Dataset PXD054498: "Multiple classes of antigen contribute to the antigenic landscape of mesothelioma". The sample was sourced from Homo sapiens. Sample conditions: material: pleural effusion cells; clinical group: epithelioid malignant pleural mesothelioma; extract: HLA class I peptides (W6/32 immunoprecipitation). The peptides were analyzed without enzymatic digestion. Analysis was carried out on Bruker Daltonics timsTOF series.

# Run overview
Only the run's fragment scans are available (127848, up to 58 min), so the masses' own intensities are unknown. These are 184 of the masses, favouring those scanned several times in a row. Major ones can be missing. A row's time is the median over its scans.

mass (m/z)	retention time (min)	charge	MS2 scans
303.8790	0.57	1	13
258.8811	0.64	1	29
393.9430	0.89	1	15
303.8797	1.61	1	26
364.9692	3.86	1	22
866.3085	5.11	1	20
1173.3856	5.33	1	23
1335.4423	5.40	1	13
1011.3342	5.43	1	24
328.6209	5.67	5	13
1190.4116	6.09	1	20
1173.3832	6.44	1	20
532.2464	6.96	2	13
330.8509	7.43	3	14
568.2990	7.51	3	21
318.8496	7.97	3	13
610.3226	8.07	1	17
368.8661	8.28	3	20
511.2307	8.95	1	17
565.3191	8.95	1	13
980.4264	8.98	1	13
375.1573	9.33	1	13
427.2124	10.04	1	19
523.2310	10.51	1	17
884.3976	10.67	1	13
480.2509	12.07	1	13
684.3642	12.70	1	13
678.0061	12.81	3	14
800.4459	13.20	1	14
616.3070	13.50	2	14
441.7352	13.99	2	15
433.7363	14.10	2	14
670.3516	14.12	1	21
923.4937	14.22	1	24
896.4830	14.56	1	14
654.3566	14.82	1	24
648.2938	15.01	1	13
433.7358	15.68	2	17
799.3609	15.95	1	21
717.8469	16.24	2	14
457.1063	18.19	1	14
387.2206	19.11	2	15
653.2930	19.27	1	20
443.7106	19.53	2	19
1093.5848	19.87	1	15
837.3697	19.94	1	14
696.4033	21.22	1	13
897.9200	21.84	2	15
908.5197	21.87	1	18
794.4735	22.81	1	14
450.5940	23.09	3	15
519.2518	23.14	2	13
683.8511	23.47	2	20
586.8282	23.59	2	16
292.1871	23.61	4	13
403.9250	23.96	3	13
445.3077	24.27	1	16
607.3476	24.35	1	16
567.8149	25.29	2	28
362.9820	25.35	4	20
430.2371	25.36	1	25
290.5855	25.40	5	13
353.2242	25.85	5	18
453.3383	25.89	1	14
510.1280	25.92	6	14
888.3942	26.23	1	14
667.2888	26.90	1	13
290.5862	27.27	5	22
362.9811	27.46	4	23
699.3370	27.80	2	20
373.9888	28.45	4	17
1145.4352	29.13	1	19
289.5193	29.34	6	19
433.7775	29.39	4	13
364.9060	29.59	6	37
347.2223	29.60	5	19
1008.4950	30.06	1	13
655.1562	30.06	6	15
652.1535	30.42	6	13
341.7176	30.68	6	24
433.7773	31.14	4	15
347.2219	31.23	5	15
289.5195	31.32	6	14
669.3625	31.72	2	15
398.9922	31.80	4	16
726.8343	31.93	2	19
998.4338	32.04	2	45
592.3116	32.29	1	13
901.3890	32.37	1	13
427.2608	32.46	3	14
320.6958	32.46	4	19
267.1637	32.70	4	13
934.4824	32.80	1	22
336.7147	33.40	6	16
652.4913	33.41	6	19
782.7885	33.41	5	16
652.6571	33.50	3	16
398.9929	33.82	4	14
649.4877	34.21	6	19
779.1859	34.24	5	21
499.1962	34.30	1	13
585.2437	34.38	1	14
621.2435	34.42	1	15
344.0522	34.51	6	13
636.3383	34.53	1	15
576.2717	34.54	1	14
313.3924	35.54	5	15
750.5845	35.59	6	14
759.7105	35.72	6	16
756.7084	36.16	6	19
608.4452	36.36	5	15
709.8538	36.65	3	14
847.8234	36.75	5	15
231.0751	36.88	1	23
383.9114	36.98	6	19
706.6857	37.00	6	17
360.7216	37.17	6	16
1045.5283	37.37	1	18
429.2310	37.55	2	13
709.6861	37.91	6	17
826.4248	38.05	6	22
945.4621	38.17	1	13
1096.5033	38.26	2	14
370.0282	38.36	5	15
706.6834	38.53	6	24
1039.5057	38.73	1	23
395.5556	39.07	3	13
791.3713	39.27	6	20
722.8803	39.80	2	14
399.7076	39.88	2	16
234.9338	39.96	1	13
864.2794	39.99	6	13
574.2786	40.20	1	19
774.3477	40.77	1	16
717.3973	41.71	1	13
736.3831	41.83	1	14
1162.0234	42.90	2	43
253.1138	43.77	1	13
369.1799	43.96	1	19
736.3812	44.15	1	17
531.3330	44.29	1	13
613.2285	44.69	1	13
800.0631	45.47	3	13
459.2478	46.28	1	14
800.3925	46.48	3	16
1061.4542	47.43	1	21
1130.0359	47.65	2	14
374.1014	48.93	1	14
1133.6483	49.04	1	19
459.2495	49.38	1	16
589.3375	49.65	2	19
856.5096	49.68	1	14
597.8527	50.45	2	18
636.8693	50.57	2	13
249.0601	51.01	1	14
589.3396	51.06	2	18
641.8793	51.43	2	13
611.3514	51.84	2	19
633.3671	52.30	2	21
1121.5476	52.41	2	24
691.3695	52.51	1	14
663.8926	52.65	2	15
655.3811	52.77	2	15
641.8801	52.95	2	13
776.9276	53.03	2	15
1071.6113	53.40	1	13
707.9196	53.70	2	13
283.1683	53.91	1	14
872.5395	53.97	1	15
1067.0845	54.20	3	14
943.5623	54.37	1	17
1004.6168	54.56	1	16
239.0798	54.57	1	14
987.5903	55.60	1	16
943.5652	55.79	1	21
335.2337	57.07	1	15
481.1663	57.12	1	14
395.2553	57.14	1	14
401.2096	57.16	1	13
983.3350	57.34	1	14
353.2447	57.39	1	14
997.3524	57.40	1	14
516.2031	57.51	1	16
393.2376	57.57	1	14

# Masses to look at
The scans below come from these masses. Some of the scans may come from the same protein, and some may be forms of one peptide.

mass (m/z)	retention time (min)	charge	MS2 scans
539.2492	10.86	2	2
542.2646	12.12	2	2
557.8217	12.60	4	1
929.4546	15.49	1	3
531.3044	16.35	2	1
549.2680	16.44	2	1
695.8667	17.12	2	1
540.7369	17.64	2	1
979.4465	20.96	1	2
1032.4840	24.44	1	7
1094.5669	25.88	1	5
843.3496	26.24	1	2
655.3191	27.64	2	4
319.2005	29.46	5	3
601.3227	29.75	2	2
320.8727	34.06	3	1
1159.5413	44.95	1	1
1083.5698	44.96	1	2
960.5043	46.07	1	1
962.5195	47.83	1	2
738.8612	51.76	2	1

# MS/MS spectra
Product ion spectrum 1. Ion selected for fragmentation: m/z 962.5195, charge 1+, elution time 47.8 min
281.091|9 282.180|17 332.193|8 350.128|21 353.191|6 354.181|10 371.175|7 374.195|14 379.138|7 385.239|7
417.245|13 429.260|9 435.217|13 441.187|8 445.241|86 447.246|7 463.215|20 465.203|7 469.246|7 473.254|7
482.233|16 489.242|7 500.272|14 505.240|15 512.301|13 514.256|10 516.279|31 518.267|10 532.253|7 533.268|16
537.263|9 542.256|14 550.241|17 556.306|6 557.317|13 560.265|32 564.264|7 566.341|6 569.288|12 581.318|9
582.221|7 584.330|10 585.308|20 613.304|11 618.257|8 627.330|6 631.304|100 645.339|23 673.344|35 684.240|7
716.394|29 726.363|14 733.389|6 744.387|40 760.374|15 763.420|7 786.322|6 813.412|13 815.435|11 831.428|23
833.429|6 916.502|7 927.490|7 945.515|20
Labelled peaks: y4 = 447.246 | b3 +API = 282.180 | b4 +Y = 445.241 | b5 +A = 516.279 | b6 +D = 631.304 | b7 +L = 744.387 | b8 +S = 831.428 | y5-H2O = 500.272 | b8-H2O = 813.412 | a4 = 417.245 | a7 = 716.394 | internal YAD = 350.128 | internal IYAD = 463.215 | internal PIYAD = 560.265 | internal PIYADL = 673.344
Top hit: APIYADLSL
Confidence: 95%
Close rivals: -
Protein: Thioredoxin-related transmembrane protein 2 (TMX2, Q9Y320)

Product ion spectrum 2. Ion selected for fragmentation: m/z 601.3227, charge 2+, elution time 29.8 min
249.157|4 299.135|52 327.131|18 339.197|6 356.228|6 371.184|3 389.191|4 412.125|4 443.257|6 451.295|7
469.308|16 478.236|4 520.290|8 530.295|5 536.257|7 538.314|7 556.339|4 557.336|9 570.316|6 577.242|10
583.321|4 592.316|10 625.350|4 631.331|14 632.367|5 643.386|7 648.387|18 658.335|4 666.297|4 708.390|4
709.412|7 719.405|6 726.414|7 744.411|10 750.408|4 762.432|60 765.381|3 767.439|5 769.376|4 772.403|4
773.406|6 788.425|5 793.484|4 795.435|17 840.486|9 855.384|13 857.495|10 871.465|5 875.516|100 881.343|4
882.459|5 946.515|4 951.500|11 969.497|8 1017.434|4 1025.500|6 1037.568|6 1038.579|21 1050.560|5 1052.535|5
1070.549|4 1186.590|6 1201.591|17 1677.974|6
Labelled peaks: y5 = 520.290 | y6 +K = 648.387 | y7 +N = 762.432 | y8 +I = 875.516 | y9 +Y = 1038.579 | b2 +YY = 327.131 | b6 = 795.435 | b7 +S = 882.459 | b8 +S = 969.497 | b9 +T = 1070.549 | y7-H2O = 744.411 | y8-H2O = 857.495 | b8-H2O = 951.500 | b9-H2O = 1052.535 | a2 = 299.135 | a6 = 767.439 | precursor-H2O++ = 592.316 | internal INK = 356.228 | internal NKIS = 443.257 | internal INKI = 469.308
Top hit: YYINKISSTL
Confidence: 99%
Close rivals: -
Protein: Dolichyl-diphosphooligosaccharide--protein glycosyltransferase subunit KCP2 (KRTCAP2, Q8N6L1)

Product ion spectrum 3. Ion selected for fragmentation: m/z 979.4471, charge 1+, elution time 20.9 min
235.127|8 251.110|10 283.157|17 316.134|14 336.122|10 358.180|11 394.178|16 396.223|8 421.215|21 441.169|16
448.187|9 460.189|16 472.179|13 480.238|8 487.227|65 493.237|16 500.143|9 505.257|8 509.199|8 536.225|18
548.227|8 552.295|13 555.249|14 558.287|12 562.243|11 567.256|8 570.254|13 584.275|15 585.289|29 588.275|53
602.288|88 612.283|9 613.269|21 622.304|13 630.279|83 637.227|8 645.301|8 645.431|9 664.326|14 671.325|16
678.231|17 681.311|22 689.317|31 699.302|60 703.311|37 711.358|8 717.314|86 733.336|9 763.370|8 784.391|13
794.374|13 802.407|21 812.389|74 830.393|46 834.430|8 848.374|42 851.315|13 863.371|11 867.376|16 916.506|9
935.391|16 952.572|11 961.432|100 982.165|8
Labelled peaks: y4 = 487.227 | y5 +T = 588.275 | y6 +D = 703.311 | b5 = 630.279 | b6 +S = 717.314 | b7 +L = 830.393 | y5-H2O = 570.254 | b5-H2O = 612.283 | b6-H2O = 699.302 | b7-H2O = 812.389 | a5 = 602.288 | a6 = 689.317 | a7 = 802.407 | precursor-H2O = 961.432 | internal DTHS = 441.169
Top hit: IYDTHSLM
Confidence: 99%
Close rivals: -
Protein: Protein lifeguard 4 (TMBIM4, Q9HC24)

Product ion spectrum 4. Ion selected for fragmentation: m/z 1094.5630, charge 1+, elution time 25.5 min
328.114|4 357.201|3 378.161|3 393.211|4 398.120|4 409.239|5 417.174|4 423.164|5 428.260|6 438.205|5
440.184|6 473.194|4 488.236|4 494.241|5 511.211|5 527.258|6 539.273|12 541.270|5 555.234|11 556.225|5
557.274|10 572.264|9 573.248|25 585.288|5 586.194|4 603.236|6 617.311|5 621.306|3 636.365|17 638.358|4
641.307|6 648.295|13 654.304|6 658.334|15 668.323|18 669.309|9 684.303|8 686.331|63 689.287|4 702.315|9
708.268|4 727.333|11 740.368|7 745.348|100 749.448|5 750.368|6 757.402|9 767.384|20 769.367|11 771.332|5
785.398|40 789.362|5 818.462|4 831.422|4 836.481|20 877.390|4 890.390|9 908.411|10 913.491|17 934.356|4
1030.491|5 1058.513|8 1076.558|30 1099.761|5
Labelled peaks: y3 +VKY = 409.239 | y5 +NI = 636.365 | y6 +L = 749.448 | y7 +S = 836.481 | b5 = 573.248 | b6 +I = 686.331 | b7 +V = 785.398 | b8 +K = 913.491 | y7-H2O = 818.462 | b5-H2O = 555.234 | b5-NH3 = 556.225 | b6-H2O = 668.323 | b6-NH3 = 669.309 | b7-H2O = 767.384 | a6 = 658.334 | a7 = 757.402 | precursor-H2O = 1076.558
Top hit: EESLNIVKY
Confidence: 99%
Close rivals: -
Protein: Vacuolar fusion protein CCZ1 homolog (CCZ1, P86791)
Looks chimeric with: GEYPPGTSTW (1+, m/z 1094.48): y6 = 648.295 | y7 = 745.348 | b9 = 890.390 | y8 = 908.411

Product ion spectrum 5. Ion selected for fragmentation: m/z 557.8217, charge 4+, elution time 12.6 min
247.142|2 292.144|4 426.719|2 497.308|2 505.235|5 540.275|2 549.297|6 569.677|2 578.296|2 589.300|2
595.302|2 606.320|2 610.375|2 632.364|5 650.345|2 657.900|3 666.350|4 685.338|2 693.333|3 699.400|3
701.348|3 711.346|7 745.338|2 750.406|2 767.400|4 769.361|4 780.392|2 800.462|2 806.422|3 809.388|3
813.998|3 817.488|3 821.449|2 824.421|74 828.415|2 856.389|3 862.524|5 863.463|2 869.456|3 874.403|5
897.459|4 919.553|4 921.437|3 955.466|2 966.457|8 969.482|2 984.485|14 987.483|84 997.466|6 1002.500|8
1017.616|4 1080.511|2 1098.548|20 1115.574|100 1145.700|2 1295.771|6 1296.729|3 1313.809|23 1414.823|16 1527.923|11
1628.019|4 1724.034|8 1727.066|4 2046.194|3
Labelled peaks: y5 = 632.364 | y7 +GK = 817.488 | y9 +VT = 1017.616 | y10 +K = 1145.700 | y12 +PA = 1313.809 | y13 +T = 1414.823 | y14 +L = 1527.923 | y15++ +V = 813.998 | y16 +P = 1724.034 | y16++ = 862.524 | b5 = 505.235 | b7 +PV = 701.348 | b12++ = 606.320 | b20+++ = 699.400 | y7-NH3 = 800.462 | y12-H2O = 1295.771 | y12-NH3 = 1296.729 | b9-H2O = 897.459 | internal PAKVT = 497.308
Top hit: YQAAAPVLTPAKVTGKSKKRN
Confidence: 99%
Close rivals: -
Protein: Dolichyl-diphosphooligosaccharide--protein glycosyltransferase subunit KCP2 (KRTCAP2, Q8N6L1)
Looks chimeric with: KYGTRYGASL (2+, m/z 558.29): y6 = 666.350 | y7 = 767.400 | y8 = 824.421 | b9 = 984.485 | y9 = 987.483

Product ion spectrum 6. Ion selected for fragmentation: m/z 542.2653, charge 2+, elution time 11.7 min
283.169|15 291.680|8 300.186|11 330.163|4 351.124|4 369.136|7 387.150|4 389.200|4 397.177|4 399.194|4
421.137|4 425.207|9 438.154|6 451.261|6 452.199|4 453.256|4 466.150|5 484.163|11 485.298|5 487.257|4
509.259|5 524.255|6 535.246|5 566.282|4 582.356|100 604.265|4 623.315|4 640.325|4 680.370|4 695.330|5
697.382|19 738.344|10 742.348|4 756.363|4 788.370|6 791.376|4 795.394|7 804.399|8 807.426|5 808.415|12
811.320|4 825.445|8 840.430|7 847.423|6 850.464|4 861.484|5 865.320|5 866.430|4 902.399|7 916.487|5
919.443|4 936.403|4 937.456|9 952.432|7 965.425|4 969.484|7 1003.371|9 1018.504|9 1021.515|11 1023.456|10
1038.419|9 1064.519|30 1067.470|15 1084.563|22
Labelled peaks: y3 +PAL = 300.186 | y5 +GK = 485.298 | y6 +P = 582.356 | y6++ = 291.680 | y7 +D = 697.382 | y8 +Q = 825.445 | b3 +EEQ = 387.150 | b9 = 952.432 | y6-NH3++ = 283.169 | y7-NH3 = 680.370 | y8-H2O = 807.426 | y8-NH3 = 808.415 | y9-NH3 = 937.456 | b3-H2O = 369.136 | b4-H2O = 484.163 | internal PGKPA = 451.261
Top hit: EEQDPGKPAL
Confidence: 99%
Close rivals: -
Protein: Interleukin-17 receptor A (IL17RA, Q96F46)

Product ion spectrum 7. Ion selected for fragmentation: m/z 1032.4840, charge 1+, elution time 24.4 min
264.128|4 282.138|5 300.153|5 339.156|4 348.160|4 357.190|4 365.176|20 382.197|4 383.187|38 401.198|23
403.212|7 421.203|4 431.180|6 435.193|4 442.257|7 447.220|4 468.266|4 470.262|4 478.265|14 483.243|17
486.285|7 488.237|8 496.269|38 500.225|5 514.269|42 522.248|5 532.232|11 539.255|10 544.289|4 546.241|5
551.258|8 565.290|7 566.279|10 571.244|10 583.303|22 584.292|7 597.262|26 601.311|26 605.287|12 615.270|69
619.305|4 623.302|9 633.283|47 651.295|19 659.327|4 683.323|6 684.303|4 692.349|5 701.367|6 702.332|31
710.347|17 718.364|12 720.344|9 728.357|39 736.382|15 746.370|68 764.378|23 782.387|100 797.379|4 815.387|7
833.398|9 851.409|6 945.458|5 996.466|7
Labelled peaks: y3 +ISY = 382.197 | y4 +T = 483.243 | y5 +T = 584.292 | y7 +PT = 782.387 | y8 +Y = 945.458 | b3 +SYP = 348.160 | b6 +TTT = 651.295 | b7 +I = 764.378 | b8 +S = 851.409 | y5-H2O = 566.279 | b5-H2O = 532.232 | b6-H2O = 633.283 | b7-H2O = 746.370 | b8-H2O = 833.398 | a6 = 623.302 | a7 = 736.382 | internal PTT = 300.153 | internal PTTT = 401.198 | internal TTIS = 403.212 | internal PTTTIS = 601.311
Top hit: SYPTTTISY
Confidence: 99%
Close rivals: -
Protein: Transcription factor JunB (JUNB, P17275)

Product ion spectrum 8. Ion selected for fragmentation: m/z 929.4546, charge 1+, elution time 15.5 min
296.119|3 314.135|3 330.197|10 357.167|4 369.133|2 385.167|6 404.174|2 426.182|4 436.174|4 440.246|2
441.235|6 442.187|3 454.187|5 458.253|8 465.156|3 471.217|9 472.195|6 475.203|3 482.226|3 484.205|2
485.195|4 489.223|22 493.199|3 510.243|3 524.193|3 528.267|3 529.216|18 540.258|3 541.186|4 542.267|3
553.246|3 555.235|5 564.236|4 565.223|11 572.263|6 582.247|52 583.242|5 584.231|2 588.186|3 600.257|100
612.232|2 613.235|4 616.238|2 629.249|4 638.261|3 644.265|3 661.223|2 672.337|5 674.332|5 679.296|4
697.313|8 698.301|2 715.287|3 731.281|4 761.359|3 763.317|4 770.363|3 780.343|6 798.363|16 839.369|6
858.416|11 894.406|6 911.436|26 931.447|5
Labelled peaks: y3 +PTL = 330.197 | y4 +Q = 458.253 | y6 +ES = 674.332 | y7 +S = 761.359 | y8 +P = 858.416 | b4 = 385.167 | b5 +S = 472.195 | b6 +Q = 600.257 | b7 +P = 697.313 | b8 +T = 798.363 | y4-H2O = 440.246 | y4-NH3 = 441.235 | y5-NH3 = 528.267 | b5-H2O = 454.187 | b6-H2O = 582.247 | b6-NH3 = 583.242 | b7-H2O = 679.296 | b8-H2O = 780.343 | a4 = 357.167 | a6 = 572.263 | a8 = 770.363 | precursor-H2O = 911.436 | internal PSE-H2O = 296.119 | internal PSE = 314.135 | internal ESQP = 442.187 | internal PSESQ = 529.216
Top hit: APSESQPTL
Confidence: 99%
Close rivals: -
Protein: Trinucleotide repeat-containing gene 18 protein (TNRC18, O15417)

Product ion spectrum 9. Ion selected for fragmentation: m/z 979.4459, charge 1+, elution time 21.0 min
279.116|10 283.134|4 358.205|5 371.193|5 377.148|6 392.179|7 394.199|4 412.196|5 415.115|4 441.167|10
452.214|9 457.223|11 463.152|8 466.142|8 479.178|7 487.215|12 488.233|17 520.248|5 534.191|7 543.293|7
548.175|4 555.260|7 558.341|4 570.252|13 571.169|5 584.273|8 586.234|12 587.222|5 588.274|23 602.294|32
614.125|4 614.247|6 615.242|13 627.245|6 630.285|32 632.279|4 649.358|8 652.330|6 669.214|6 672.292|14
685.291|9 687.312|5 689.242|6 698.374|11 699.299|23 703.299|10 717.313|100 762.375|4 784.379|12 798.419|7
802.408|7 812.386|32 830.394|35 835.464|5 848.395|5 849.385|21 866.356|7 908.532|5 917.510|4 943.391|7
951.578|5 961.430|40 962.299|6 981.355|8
The same precursor as scan 3 and at about the same time. Recurring here: scan 3's b5, b6, b7, y4, y5 and y6.
Labelled peaks: y4 = 487.215 | y5 +T = 588.274 | y6 +D = 703.299 | y7 +Y = 866.356 | b3 +IYD = 392.179 | b5 +TH = 630.285 | b6 +S = 717.313 | b7 +L = 830.394 | y5-H2O = 570.252 | y6-H2O = 685.291 | b6-H2O = 699.299 | b7-H2O = 812.386 | a5 = 602.294 | a7 = 802.408 | precursor-H2O = 961.430 | internal DTHS = 441.167
Top hit: IYDTHSLM
Confidence: 99%
Close rivals: -
Protein: Protein lifeguard 4 (TMBIM4, Q9HC24)

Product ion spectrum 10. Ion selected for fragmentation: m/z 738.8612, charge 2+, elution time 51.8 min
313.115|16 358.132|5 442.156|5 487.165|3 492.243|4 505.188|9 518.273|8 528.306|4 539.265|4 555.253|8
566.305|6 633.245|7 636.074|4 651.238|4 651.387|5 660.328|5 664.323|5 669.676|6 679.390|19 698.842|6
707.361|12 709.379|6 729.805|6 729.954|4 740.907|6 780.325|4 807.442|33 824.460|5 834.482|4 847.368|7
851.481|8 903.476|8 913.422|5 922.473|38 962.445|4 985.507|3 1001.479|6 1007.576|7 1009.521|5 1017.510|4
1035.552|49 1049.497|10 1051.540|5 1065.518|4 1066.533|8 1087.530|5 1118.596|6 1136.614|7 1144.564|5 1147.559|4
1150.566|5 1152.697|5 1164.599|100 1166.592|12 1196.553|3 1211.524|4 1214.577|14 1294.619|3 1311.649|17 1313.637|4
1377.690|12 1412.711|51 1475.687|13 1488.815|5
Labelled peaks: y2 +M[Oxidation]F = 313.115 | y3 +E = 442.156 | y4 +L = 555.253 | y9 = 1214.577 | b4 = 566.305 | b5 +I = 679.390 | b6 +Q = 807.442 | b7 +D = 922.473 | b8 +L = 1035.552 | b8++ = 518.273 | b9 +E = 1164.599 | b10 +M[Oxidation] = 1311.649 | y6-H2O = 780.325 | y8-H2O = 1049.497 | y9-H2O = 1196.553 | y10-CH4SO = 1313.637 | b9-NH3 = 1147.559 | b10-NH3 = 1294.619 | a5 = 651.387 | a9 = 1136.614 | internal DLEM[Oxidation] = 505.188
Top hit: VYFRIQDLEM[Oxidation]F
Confidence: 99%
Close rivals: -
Protein: Interleukin-17 receptor A (IL17RA, Q96F46)

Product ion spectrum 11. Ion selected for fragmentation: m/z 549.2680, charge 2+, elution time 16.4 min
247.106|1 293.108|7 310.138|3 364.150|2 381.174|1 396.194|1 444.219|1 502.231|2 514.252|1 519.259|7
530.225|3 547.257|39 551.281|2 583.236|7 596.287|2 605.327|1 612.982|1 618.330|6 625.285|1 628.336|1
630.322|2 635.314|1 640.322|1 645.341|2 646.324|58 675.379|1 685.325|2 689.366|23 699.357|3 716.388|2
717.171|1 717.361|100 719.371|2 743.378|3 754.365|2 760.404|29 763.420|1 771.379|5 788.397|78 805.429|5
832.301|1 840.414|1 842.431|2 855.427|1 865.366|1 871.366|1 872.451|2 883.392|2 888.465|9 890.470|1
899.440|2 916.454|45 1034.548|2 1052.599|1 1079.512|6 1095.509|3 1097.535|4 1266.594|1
Labelled peaks: y2 +QY = 310.138 | y3 +A = 381.174 | y5 +VA = 551.281 | b4 = 547.257 | b5 +V = 646.324 | b6 +A = 717.361 | b7 +A = 788.397 | b8 +Q = 916.454 | y2-NH3 = 293.108 | y3-NH3 = 364.150 | b4-NH3 = 530.225 | b6-H2O = 699.357 | a4 = 519.259 | a5 = 618.330 | a6 = 689.366 | a7 = 760.404 | a8 = 888.465 | precursor = 1097.535
Top hit: RFNEVAAQY
Confidence: 99%
Close rivals: -
Protein: Peptidyl-prolyl cis-trans isomerase NIMA-interacting 4 (PIN4, Q9Y237)

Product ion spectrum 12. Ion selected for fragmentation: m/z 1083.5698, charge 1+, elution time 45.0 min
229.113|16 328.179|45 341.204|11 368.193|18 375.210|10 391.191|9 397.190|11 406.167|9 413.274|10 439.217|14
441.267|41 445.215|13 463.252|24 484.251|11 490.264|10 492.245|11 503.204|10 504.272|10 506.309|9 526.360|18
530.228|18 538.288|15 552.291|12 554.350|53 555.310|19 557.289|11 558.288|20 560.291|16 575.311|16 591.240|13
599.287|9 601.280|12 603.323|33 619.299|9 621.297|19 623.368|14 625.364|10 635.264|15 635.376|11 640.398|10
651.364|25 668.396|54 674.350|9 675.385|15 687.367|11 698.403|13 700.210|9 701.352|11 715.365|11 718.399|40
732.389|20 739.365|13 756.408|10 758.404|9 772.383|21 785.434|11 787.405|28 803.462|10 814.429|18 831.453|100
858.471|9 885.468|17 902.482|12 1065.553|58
Labelled peaks: y4 = 530.228 | y6 +LL = 756.408 | b2 +VE = 229.113 | b3 +V = 328.179 | b4 +L = 441.267 | b5 +L = 554.350 | b6 +N = 668.396 | b7 +Y = 831.453 | b8 +A = 902.482 | y6-NH3 = 739.365 | b6-NH3 = 651.364 | b7-NH3 = 814.429 | b8-NH3 = 885.468 | a4 = 413.274 | a5 = 526.360 | a6 = 640.398 | a7 = 803.462 | precursor-H2O = 1065.553 | internal LNY = 391.191 | internal LLNY = 504.272
Top hit: VEVLLNYAY
Confidence: 99%
Close rivals: -
Protein: Influenza virus NS1A-binding protein (IVNS1ABP, Q9Y6Y0)

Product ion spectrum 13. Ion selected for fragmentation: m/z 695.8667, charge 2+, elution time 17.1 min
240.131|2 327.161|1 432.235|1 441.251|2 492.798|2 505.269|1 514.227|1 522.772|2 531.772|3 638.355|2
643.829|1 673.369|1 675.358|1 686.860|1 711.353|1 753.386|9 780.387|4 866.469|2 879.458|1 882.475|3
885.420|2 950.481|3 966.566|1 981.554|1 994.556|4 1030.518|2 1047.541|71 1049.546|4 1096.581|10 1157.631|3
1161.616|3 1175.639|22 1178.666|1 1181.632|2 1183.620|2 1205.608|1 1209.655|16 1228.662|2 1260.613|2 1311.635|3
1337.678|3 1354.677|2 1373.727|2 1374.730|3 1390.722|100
Labelled peaks: y6 = 780.387 | y7 +V = 879.458 | y8 +A = 950.481 | y9 +P = 1047.541 | y10 +K = 1175.639 | b4 = 441.251 | b8 = 882.475 | b9 +V = 981.554 | b10 +D = 1096.581 | b11 +L = 1209.655 | y9-NH3 = 1030.518 | y10-H2O = 1157.631 | y11-NH3++ = 643.829 | b3-NH3 = 327.161 | precursor-H2O++ = 686.860 | precursor = 1390.722 | internal PAVRDV = 638.355
Top hit: SQKPAVRDVDLY
Confidence: 99%
Close rivals: -
Protein: FHF complex subunit HOOK-interacting protein 1B (FHIP1B, Q8N612)

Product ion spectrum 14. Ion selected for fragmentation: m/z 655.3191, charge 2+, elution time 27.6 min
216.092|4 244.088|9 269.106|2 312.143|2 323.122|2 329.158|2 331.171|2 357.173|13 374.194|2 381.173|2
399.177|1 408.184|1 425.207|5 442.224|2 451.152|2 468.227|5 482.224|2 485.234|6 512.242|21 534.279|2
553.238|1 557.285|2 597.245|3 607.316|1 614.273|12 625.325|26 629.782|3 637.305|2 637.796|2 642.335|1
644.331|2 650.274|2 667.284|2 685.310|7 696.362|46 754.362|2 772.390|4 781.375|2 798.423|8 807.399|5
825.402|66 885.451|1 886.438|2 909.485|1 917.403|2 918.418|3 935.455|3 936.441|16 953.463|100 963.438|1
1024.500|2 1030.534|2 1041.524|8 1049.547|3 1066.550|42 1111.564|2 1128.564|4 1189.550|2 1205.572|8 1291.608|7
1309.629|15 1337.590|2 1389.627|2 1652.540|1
Labelled peaks: y2 +SY = 269.106 | y3 +R = 425.207 | y4 +S = 512.242 | y5 +L = 625.325 | y6 +A = 696.362 | y7 +E = 825.402 | y8 +Q = 953.463 | y9 +I = 1066.550 | b2 +NE = 244.088 | b3 +I = 357.173 | b4 +Q = 485.234 | b5 +E = 614.273 | b6 +A = 685.310 | b9 +LSR = 1041.524 | b10 +S = 1128.564 | y3-NH3 = 408.184 | y5-H2O = 607.316 | y7-H2O = 807.399 | y8-H2O = 935.455 | y8-NH3 = 936.441 | y8-H2O++ = 468.227 | b5-NH3 = 597.245 | b7-NH3 = 781.375 | b9-NH3 = 1024.500 | a2 = 216.092 | precursor = 1309.629 | internal SRS = 331.171 | internal IQEA = 442.224
Top hit: NEIQEALSRSY
Confidence: 99%
Close rivals: -
Protein: Charged multivesicular body protein 5 (CHMP5, Q9NZZ3)

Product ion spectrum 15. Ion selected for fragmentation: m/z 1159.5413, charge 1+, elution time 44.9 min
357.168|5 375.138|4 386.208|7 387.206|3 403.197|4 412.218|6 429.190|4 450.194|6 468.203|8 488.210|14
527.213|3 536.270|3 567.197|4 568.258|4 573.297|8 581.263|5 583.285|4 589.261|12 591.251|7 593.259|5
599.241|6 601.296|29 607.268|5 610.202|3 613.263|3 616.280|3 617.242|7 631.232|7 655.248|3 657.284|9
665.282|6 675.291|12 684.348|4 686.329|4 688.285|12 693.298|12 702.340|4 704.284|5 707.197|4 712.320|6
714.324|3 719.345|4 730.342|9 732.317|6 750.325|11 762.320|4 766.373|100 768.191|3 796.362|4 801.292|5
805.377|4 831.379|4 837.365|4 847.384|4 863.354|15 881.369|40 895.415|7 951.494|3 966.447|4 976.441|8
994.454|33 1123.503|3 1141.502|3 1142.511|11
Labelled peaks: y5 = 568.258 | y7 +PT = 766.373 | y8 +E = 895.415 | b6 = 693.298 | b7 +G = 750.325 | b8 +M = 881.369 | b9 +I = 994.454 | b6-H2O = 675.291 | b7-H2O = 732.317 | b8-H2O = 863.354 | b9-H2O = 976.441 | a9 = 966.447 | precursor-H2O = 1141.502 | precursor-NH3 = 1142.511 | internal PTTG = 357.168 | internal TGMI = 403.197 | internal EPTT = 429.190 | internal PTTGM = 488.210 | internal PTTGMI = 601.296
Top hit: TYEPTTGMIF
Confidence: 90%
Close rivals: -
Protein: Trinucleotide repeat-containing gene 18 protein (TNRC18, O15417)

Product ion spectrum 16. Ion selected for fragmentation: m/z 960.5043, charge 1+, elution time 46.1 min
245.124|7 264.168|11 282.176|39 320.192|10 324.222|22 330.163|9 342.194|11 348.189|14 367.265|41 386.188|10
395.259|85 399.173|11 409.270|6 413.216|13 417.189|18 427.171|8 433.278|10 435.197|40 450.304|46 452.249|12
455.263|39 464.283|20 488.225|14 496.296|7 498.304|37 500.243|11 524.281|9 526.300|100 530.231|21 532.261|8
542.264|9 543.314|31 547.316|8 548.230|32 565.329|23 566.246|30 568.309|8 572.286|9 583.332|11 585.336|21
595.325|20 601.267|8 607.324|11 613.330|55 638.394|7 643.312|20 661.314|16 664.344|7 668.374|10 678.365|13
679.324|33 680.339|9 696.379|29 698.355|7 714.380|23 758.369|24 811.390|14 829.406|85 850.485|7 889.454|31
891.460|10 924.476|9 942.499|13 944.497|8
Labelled peaks: y4 = 435.197 | y5 +M = 566.246 | y6 +L = 679.324 | y8 +PL = 889.454 | b3 +APL = 282.176 | b4 +L = 395.259 | b5 +M = 526.300 | b6 +S = 613.330 | b7 +T = 714.380 | b8 +D = 829.406 | y3-H2O = 330.163 | y4-H2O = 417.189 | y5-H2O = 548.230 | y6-H2O = 661.314 | b6-H2O = 595.325 | b7-H2O = 696.379 | b8-H2O = 811.390 | a4 = 367.265 | a5 = 498.304 | a6 = 585.336 | precursor-H2O = 942.499 | internal LM = 245.124 | internal PLL = 324.222 | internal PLLM = 455.263 | y6 13C = 680.339
Top hit: APLLMSTDL
Confidence: 99%
Close rivals: -
Protein: Alpha-N-acetylgalactosaminidase (NAGA, P17050)

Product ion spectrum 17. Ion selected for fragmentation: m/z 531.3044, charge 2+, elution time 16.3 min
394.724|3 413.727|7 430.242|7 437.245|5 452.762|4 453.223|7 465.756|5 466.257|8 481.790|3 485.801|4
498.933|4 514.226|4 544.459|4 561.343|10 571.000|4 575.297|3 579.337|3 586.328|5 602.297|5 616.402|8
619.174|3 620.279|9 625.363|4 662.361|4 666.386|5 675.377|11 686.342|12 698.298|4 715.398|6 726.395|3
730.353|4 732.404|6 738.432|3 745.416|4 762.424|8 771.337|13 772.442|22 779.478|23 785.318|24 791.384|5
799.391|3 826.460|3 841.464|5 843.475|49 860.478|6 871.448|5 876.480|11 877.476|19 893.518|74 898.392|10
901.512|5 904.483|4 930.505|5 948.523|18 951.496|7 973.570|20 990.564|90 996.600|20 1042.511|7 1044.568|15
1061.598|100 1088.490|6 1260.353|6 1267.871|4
Labelled peaks: y5 = 616.402 | y6 +Y = 779.478 | y7 +N = 893.518 | y8 +P = 990.564 | b5 = 602.297 | b7 +LK = 843.475 | b8 +S = 930.505 | b8++ = 465.756 | y7-NH3 = 876.480 | b7-NH3 = 826.460 | b7-NH3++ = 413.727 | precursor = 1061.598 | internal YRLK = 561.343 | internal PNYRLK = 772.442
Top hit: APNYRLKSL
Confidence: 99%
Close rivals: -
Protein: Transcription initiation factor TFIID subunit 9B (TAF9B, Q9HBM6) (or a close relative)

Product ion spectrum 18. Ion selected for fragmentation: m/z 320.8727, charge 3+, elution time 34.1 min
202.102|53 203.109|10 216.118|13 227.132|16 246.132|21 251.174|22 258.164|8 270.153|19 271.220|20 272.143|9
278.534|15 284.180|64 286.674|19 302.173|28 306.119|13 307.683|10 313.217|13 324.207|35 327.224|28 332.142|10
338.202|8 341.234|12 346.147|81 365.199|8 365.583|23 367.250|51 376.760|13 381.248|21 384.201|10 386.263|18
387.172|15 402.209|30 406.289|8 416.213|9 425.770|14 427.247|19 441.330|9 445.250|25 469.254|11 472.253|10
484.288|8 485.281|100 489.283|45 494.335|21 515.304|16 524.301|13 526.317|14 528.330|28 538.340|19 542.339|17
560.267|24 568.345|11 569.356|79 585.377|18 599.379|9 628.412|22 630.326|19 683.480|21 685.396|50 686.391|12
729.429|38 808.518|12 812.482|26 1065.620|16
Labelled peaks: no ion series assigned
Top hit: no peptide assigned

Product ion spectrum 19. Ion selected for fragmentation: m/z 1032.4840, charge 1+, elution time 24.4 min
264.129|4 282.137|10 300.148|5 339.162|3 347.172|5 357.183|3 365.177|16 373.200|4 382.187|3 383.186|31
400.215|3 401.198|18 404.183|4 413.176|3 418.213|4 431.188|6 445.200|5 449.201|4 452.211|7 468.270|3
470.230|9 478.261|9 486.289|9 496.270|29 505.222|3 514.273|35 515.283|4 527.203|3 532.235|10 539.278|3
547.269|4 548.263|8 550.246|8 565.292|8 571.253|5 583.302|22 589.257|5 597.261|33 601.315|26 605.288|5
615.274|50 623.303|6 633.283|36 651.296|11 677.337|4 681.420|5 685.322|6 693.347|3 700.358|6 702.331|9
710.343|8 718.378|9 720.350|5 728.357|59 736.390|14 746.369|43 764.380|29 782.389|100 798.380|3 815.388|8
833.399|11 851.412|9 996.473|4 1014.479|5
Same precursor as scan 7 and at about the same time. Shared peaks include that scan's b6, b7, b8 and y7.
Labelled peaks: y7 = 782.389 | b4 = 449.201 | b5 +T = 550.246 | b6 +T = 651.296 | b7 +I = 764.380 | b8 +S = 851.412 | b4-H2O = 431.188 | b5-H2O = 532.235 | b6-H2O = 633.283 | b7-H2O = 746.369 | b8-H2O = 833.399 | a6 = 623.303 | a7 = 736.390 | precursor-H2O = 1014.479 | internal PTTT = 401.198 | internal PTTTIS = 601.315
Top hit: SYPTTTISY
Confidence: 99%
Close rivals: -
Protein: Transcription factor JunB (JUNB, P17275)

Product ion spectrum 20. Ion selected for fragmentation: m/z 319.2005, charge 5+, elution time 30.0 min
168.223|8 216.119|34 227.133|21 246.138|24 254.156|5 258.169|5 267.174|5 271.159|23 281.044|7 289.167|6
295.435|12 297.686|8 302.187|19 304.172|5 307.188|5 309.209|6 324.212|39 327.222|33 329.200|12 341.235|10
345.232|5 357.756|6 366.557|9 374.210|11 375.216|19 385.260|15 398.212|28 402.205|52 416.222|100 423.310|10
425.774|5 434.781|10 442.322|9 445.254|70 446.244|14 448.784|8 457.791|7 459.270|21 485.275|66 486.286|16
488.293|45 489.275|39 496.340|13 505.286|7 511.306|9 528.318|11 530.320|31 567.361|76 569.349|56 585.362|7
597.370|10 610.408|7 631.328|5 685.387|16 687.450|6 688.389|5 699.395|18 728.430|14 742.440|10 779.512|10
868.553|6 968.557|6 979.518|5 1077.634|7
Labelled peaks: no ion series assigned
Top hit: no confident match

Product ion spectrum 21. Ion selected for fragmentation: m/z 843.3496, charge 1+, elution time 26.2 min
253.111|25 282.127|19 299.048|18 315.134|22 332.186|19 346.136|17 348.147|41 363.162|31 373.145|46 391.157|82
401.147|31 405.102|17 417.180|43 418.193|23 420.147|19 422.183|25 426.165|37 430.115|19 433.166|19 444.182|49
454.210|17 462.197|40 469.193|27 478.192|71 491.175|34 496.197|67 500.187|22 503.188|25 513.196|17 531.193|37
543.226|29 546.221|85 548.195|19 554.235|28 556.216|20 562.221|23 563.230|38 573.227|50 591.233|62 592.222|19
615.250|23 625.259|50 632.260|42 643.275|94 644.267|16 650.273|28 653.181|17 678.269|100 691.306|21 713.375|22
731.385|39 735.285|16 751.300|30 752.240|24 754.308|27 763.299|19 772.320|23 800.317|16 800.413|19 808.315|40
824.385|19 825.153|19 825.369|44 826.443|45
Labelled peaks: y2 +SF = 253.111 | y5 +GGE = 496.197 | y6 +F = 643.275 | y7 +E = 772.320 | b3 +AEF = 348.147 | b5 +GG = 462.197 | b6 +E = 591.233 | b7 +S = 678.269 | y5-H2O = 478.192 | y6-H2O = 625.259 | y7-H2O = 754.308 | b5-H2O = 444.182 | b6-H2O = 573.227 | a7 = 650.273 | precursor-H2O = 825.369 | internal EFGG = 391.157
Top hit: AEFGGESF
Confidence: 95%
Close rivals: -
Protein: Tectonic-3 (TCTN3, Q6NUS6)

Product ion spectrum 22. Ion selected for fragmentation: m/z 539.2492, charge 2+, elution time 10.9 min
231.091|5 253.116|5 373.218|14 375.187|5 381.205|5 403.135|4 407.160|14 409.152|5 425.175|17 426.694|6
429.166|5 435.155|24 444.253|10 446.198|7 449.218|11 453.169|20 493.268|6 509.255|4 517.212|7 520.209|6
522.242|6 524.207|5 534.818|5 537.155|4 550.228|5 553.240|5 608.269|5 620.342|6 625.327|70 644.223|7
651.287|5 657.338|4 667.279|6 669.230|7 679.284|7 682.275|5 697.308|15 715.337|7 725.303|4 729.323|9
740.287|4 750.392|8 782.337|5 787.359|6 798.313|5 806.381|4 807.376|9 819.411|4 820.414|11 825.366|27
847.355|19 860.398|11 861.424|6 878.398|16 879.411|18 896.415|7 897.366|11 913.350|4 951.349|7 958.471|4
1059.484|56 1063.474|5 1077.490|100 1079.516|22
Labelled peaks: y2 +AY = 253.116 | y3 +K = 381.205 | y5 +PF = 625.327 | y7 +GH = 819.411 | b4 = 453.169 | b5 +P = 550.228 | b7 +FK = 825.366 | b8 +A = 896.415 | b4-H2O = 435.155 | b6-H2O = 679.284 | b7-H2O = 807.376 | b8-H2O = 878.398 | b8-NH3 = 879.411 | a2 = 231.091 | a4 = 425.175 | precursor = 1077.490 | internal PFK = 373.218 | internal PFKA = 444.253
Top hit: EEGHPFKAY
Confidence: 99%
Close rivals: -
Protein: Reticulon-3 (RTN3, O95197)

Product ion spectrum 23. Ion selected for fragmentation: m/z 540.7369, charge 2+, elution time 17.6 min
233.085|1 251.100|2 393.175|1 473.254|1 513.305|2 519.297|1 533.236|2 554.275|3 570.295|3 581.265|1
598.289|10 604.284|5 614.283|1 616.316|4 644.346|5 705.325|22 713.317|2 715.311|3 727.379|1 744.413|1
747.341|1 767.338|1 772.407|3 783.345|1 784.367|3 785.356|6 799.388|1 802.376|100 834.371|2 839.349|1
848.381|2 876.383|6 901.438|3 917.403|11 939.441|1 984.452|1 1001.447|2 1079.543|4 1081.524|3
Labelled peaks: y4 = 604.284 | y5 +T = 705.325 | y6 +P = 802.376 | y7 +D = 917.403 | b6 = 747.341 | b7 +E = 876.383 | y6-H2O = 784.367 | y6-NH3 = 785.356 | y6-NH3++ = 393.175 | a2 = 251.100 | a7 = 848.381 | internal PTRNE = 598.289
Top hit: YDPTRNEW
Confidence: 99%
Close rivals: -
Protein: Influenza virus NS1A-binding protein (IVNS1ABP, Q9Y6Y0)

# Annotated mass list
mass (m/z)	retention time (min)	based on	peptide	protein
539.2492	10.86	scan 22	EEGHPFKAY	RTN3
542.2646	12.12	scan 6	EEQDPGKPAL	IL17RA
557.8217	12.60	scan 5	YQAAAPVLTPAKVTGKSKKRN	KRTCAP2
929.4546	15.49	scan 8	APSESQPTL	TNRC18
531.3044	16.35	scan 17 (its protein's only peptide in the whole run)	APNYRLKSL	TAF9B (or a close relative) (rests on one peptide)
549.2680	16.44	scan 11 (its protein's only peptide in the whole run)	RFNEVAAQY	PIN4 (rests on one peptide)
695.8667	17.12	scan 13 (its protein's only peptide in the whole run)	SQKPAVRDVDLY	FHIP1B (rests on one peptide)
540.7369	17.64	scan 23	YDPTRNEW	IVNS1ABP
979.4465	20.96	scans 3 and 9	IYDTHSLM	TMBIM4
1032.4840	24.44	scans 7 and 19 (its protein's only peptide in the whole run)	SYPTTTISY	JUNB (rests on one peptide)
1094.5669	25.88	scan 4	EESLNIVKY	CCZ1
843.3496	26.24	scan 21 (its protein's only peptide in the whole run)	AEFGGESF	TCTN3 (rests on one peptide)
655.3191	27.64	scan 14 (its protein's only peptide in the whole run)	NEIQEALSRSY	CHMP5 (rests on one peptide)
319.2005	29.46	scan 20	unknown	-
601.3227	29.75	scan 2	YYINKISSTL	KRTCAP2
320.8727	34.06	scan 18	unknown	-
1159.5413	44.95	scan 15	TYEPTTGMIF	TNRC18
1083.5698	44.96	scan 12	VEVLLNYAY	IVNS1ABP
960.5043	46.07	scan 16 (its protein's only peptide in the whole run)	APLLMSTDL	NAGA (rests on one peptide)
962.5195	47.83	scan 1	APIYADLSL	TMX2
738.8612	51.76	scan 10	VYFRIQDLEM[Oxidation]F	IL17RA

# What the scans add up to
- Scans 2 and 5: 2 peptides of Dolichyl-diphosphooligosaccharide--protein glycosyltransferase subunit KCP2 (KRTCAP2, Q8N6L1). These scans cover residues 106-136 of its 136 residues.
- Scans 6 and 10: 2 peptides of Interleukin-17 receptor A (IL17RA, Q96F46). These scans cover residues 532-542 and 817-826 of its 866 residues.
- Scans 8 and 15: 2 peptides of Trinucleotide repeat-containing gene 18 protein (TNRC18, O15417). These scans cover residues 1283-1291 and 2950-2959 of its 2968 residues.
- Scans 12 and 23: 2 peptides of Influenza virus NS1A-binding protein (IVNS1ABP, Q9Y6Y0). These scans cover residues 83-91 and 579-586 of its 642 residues.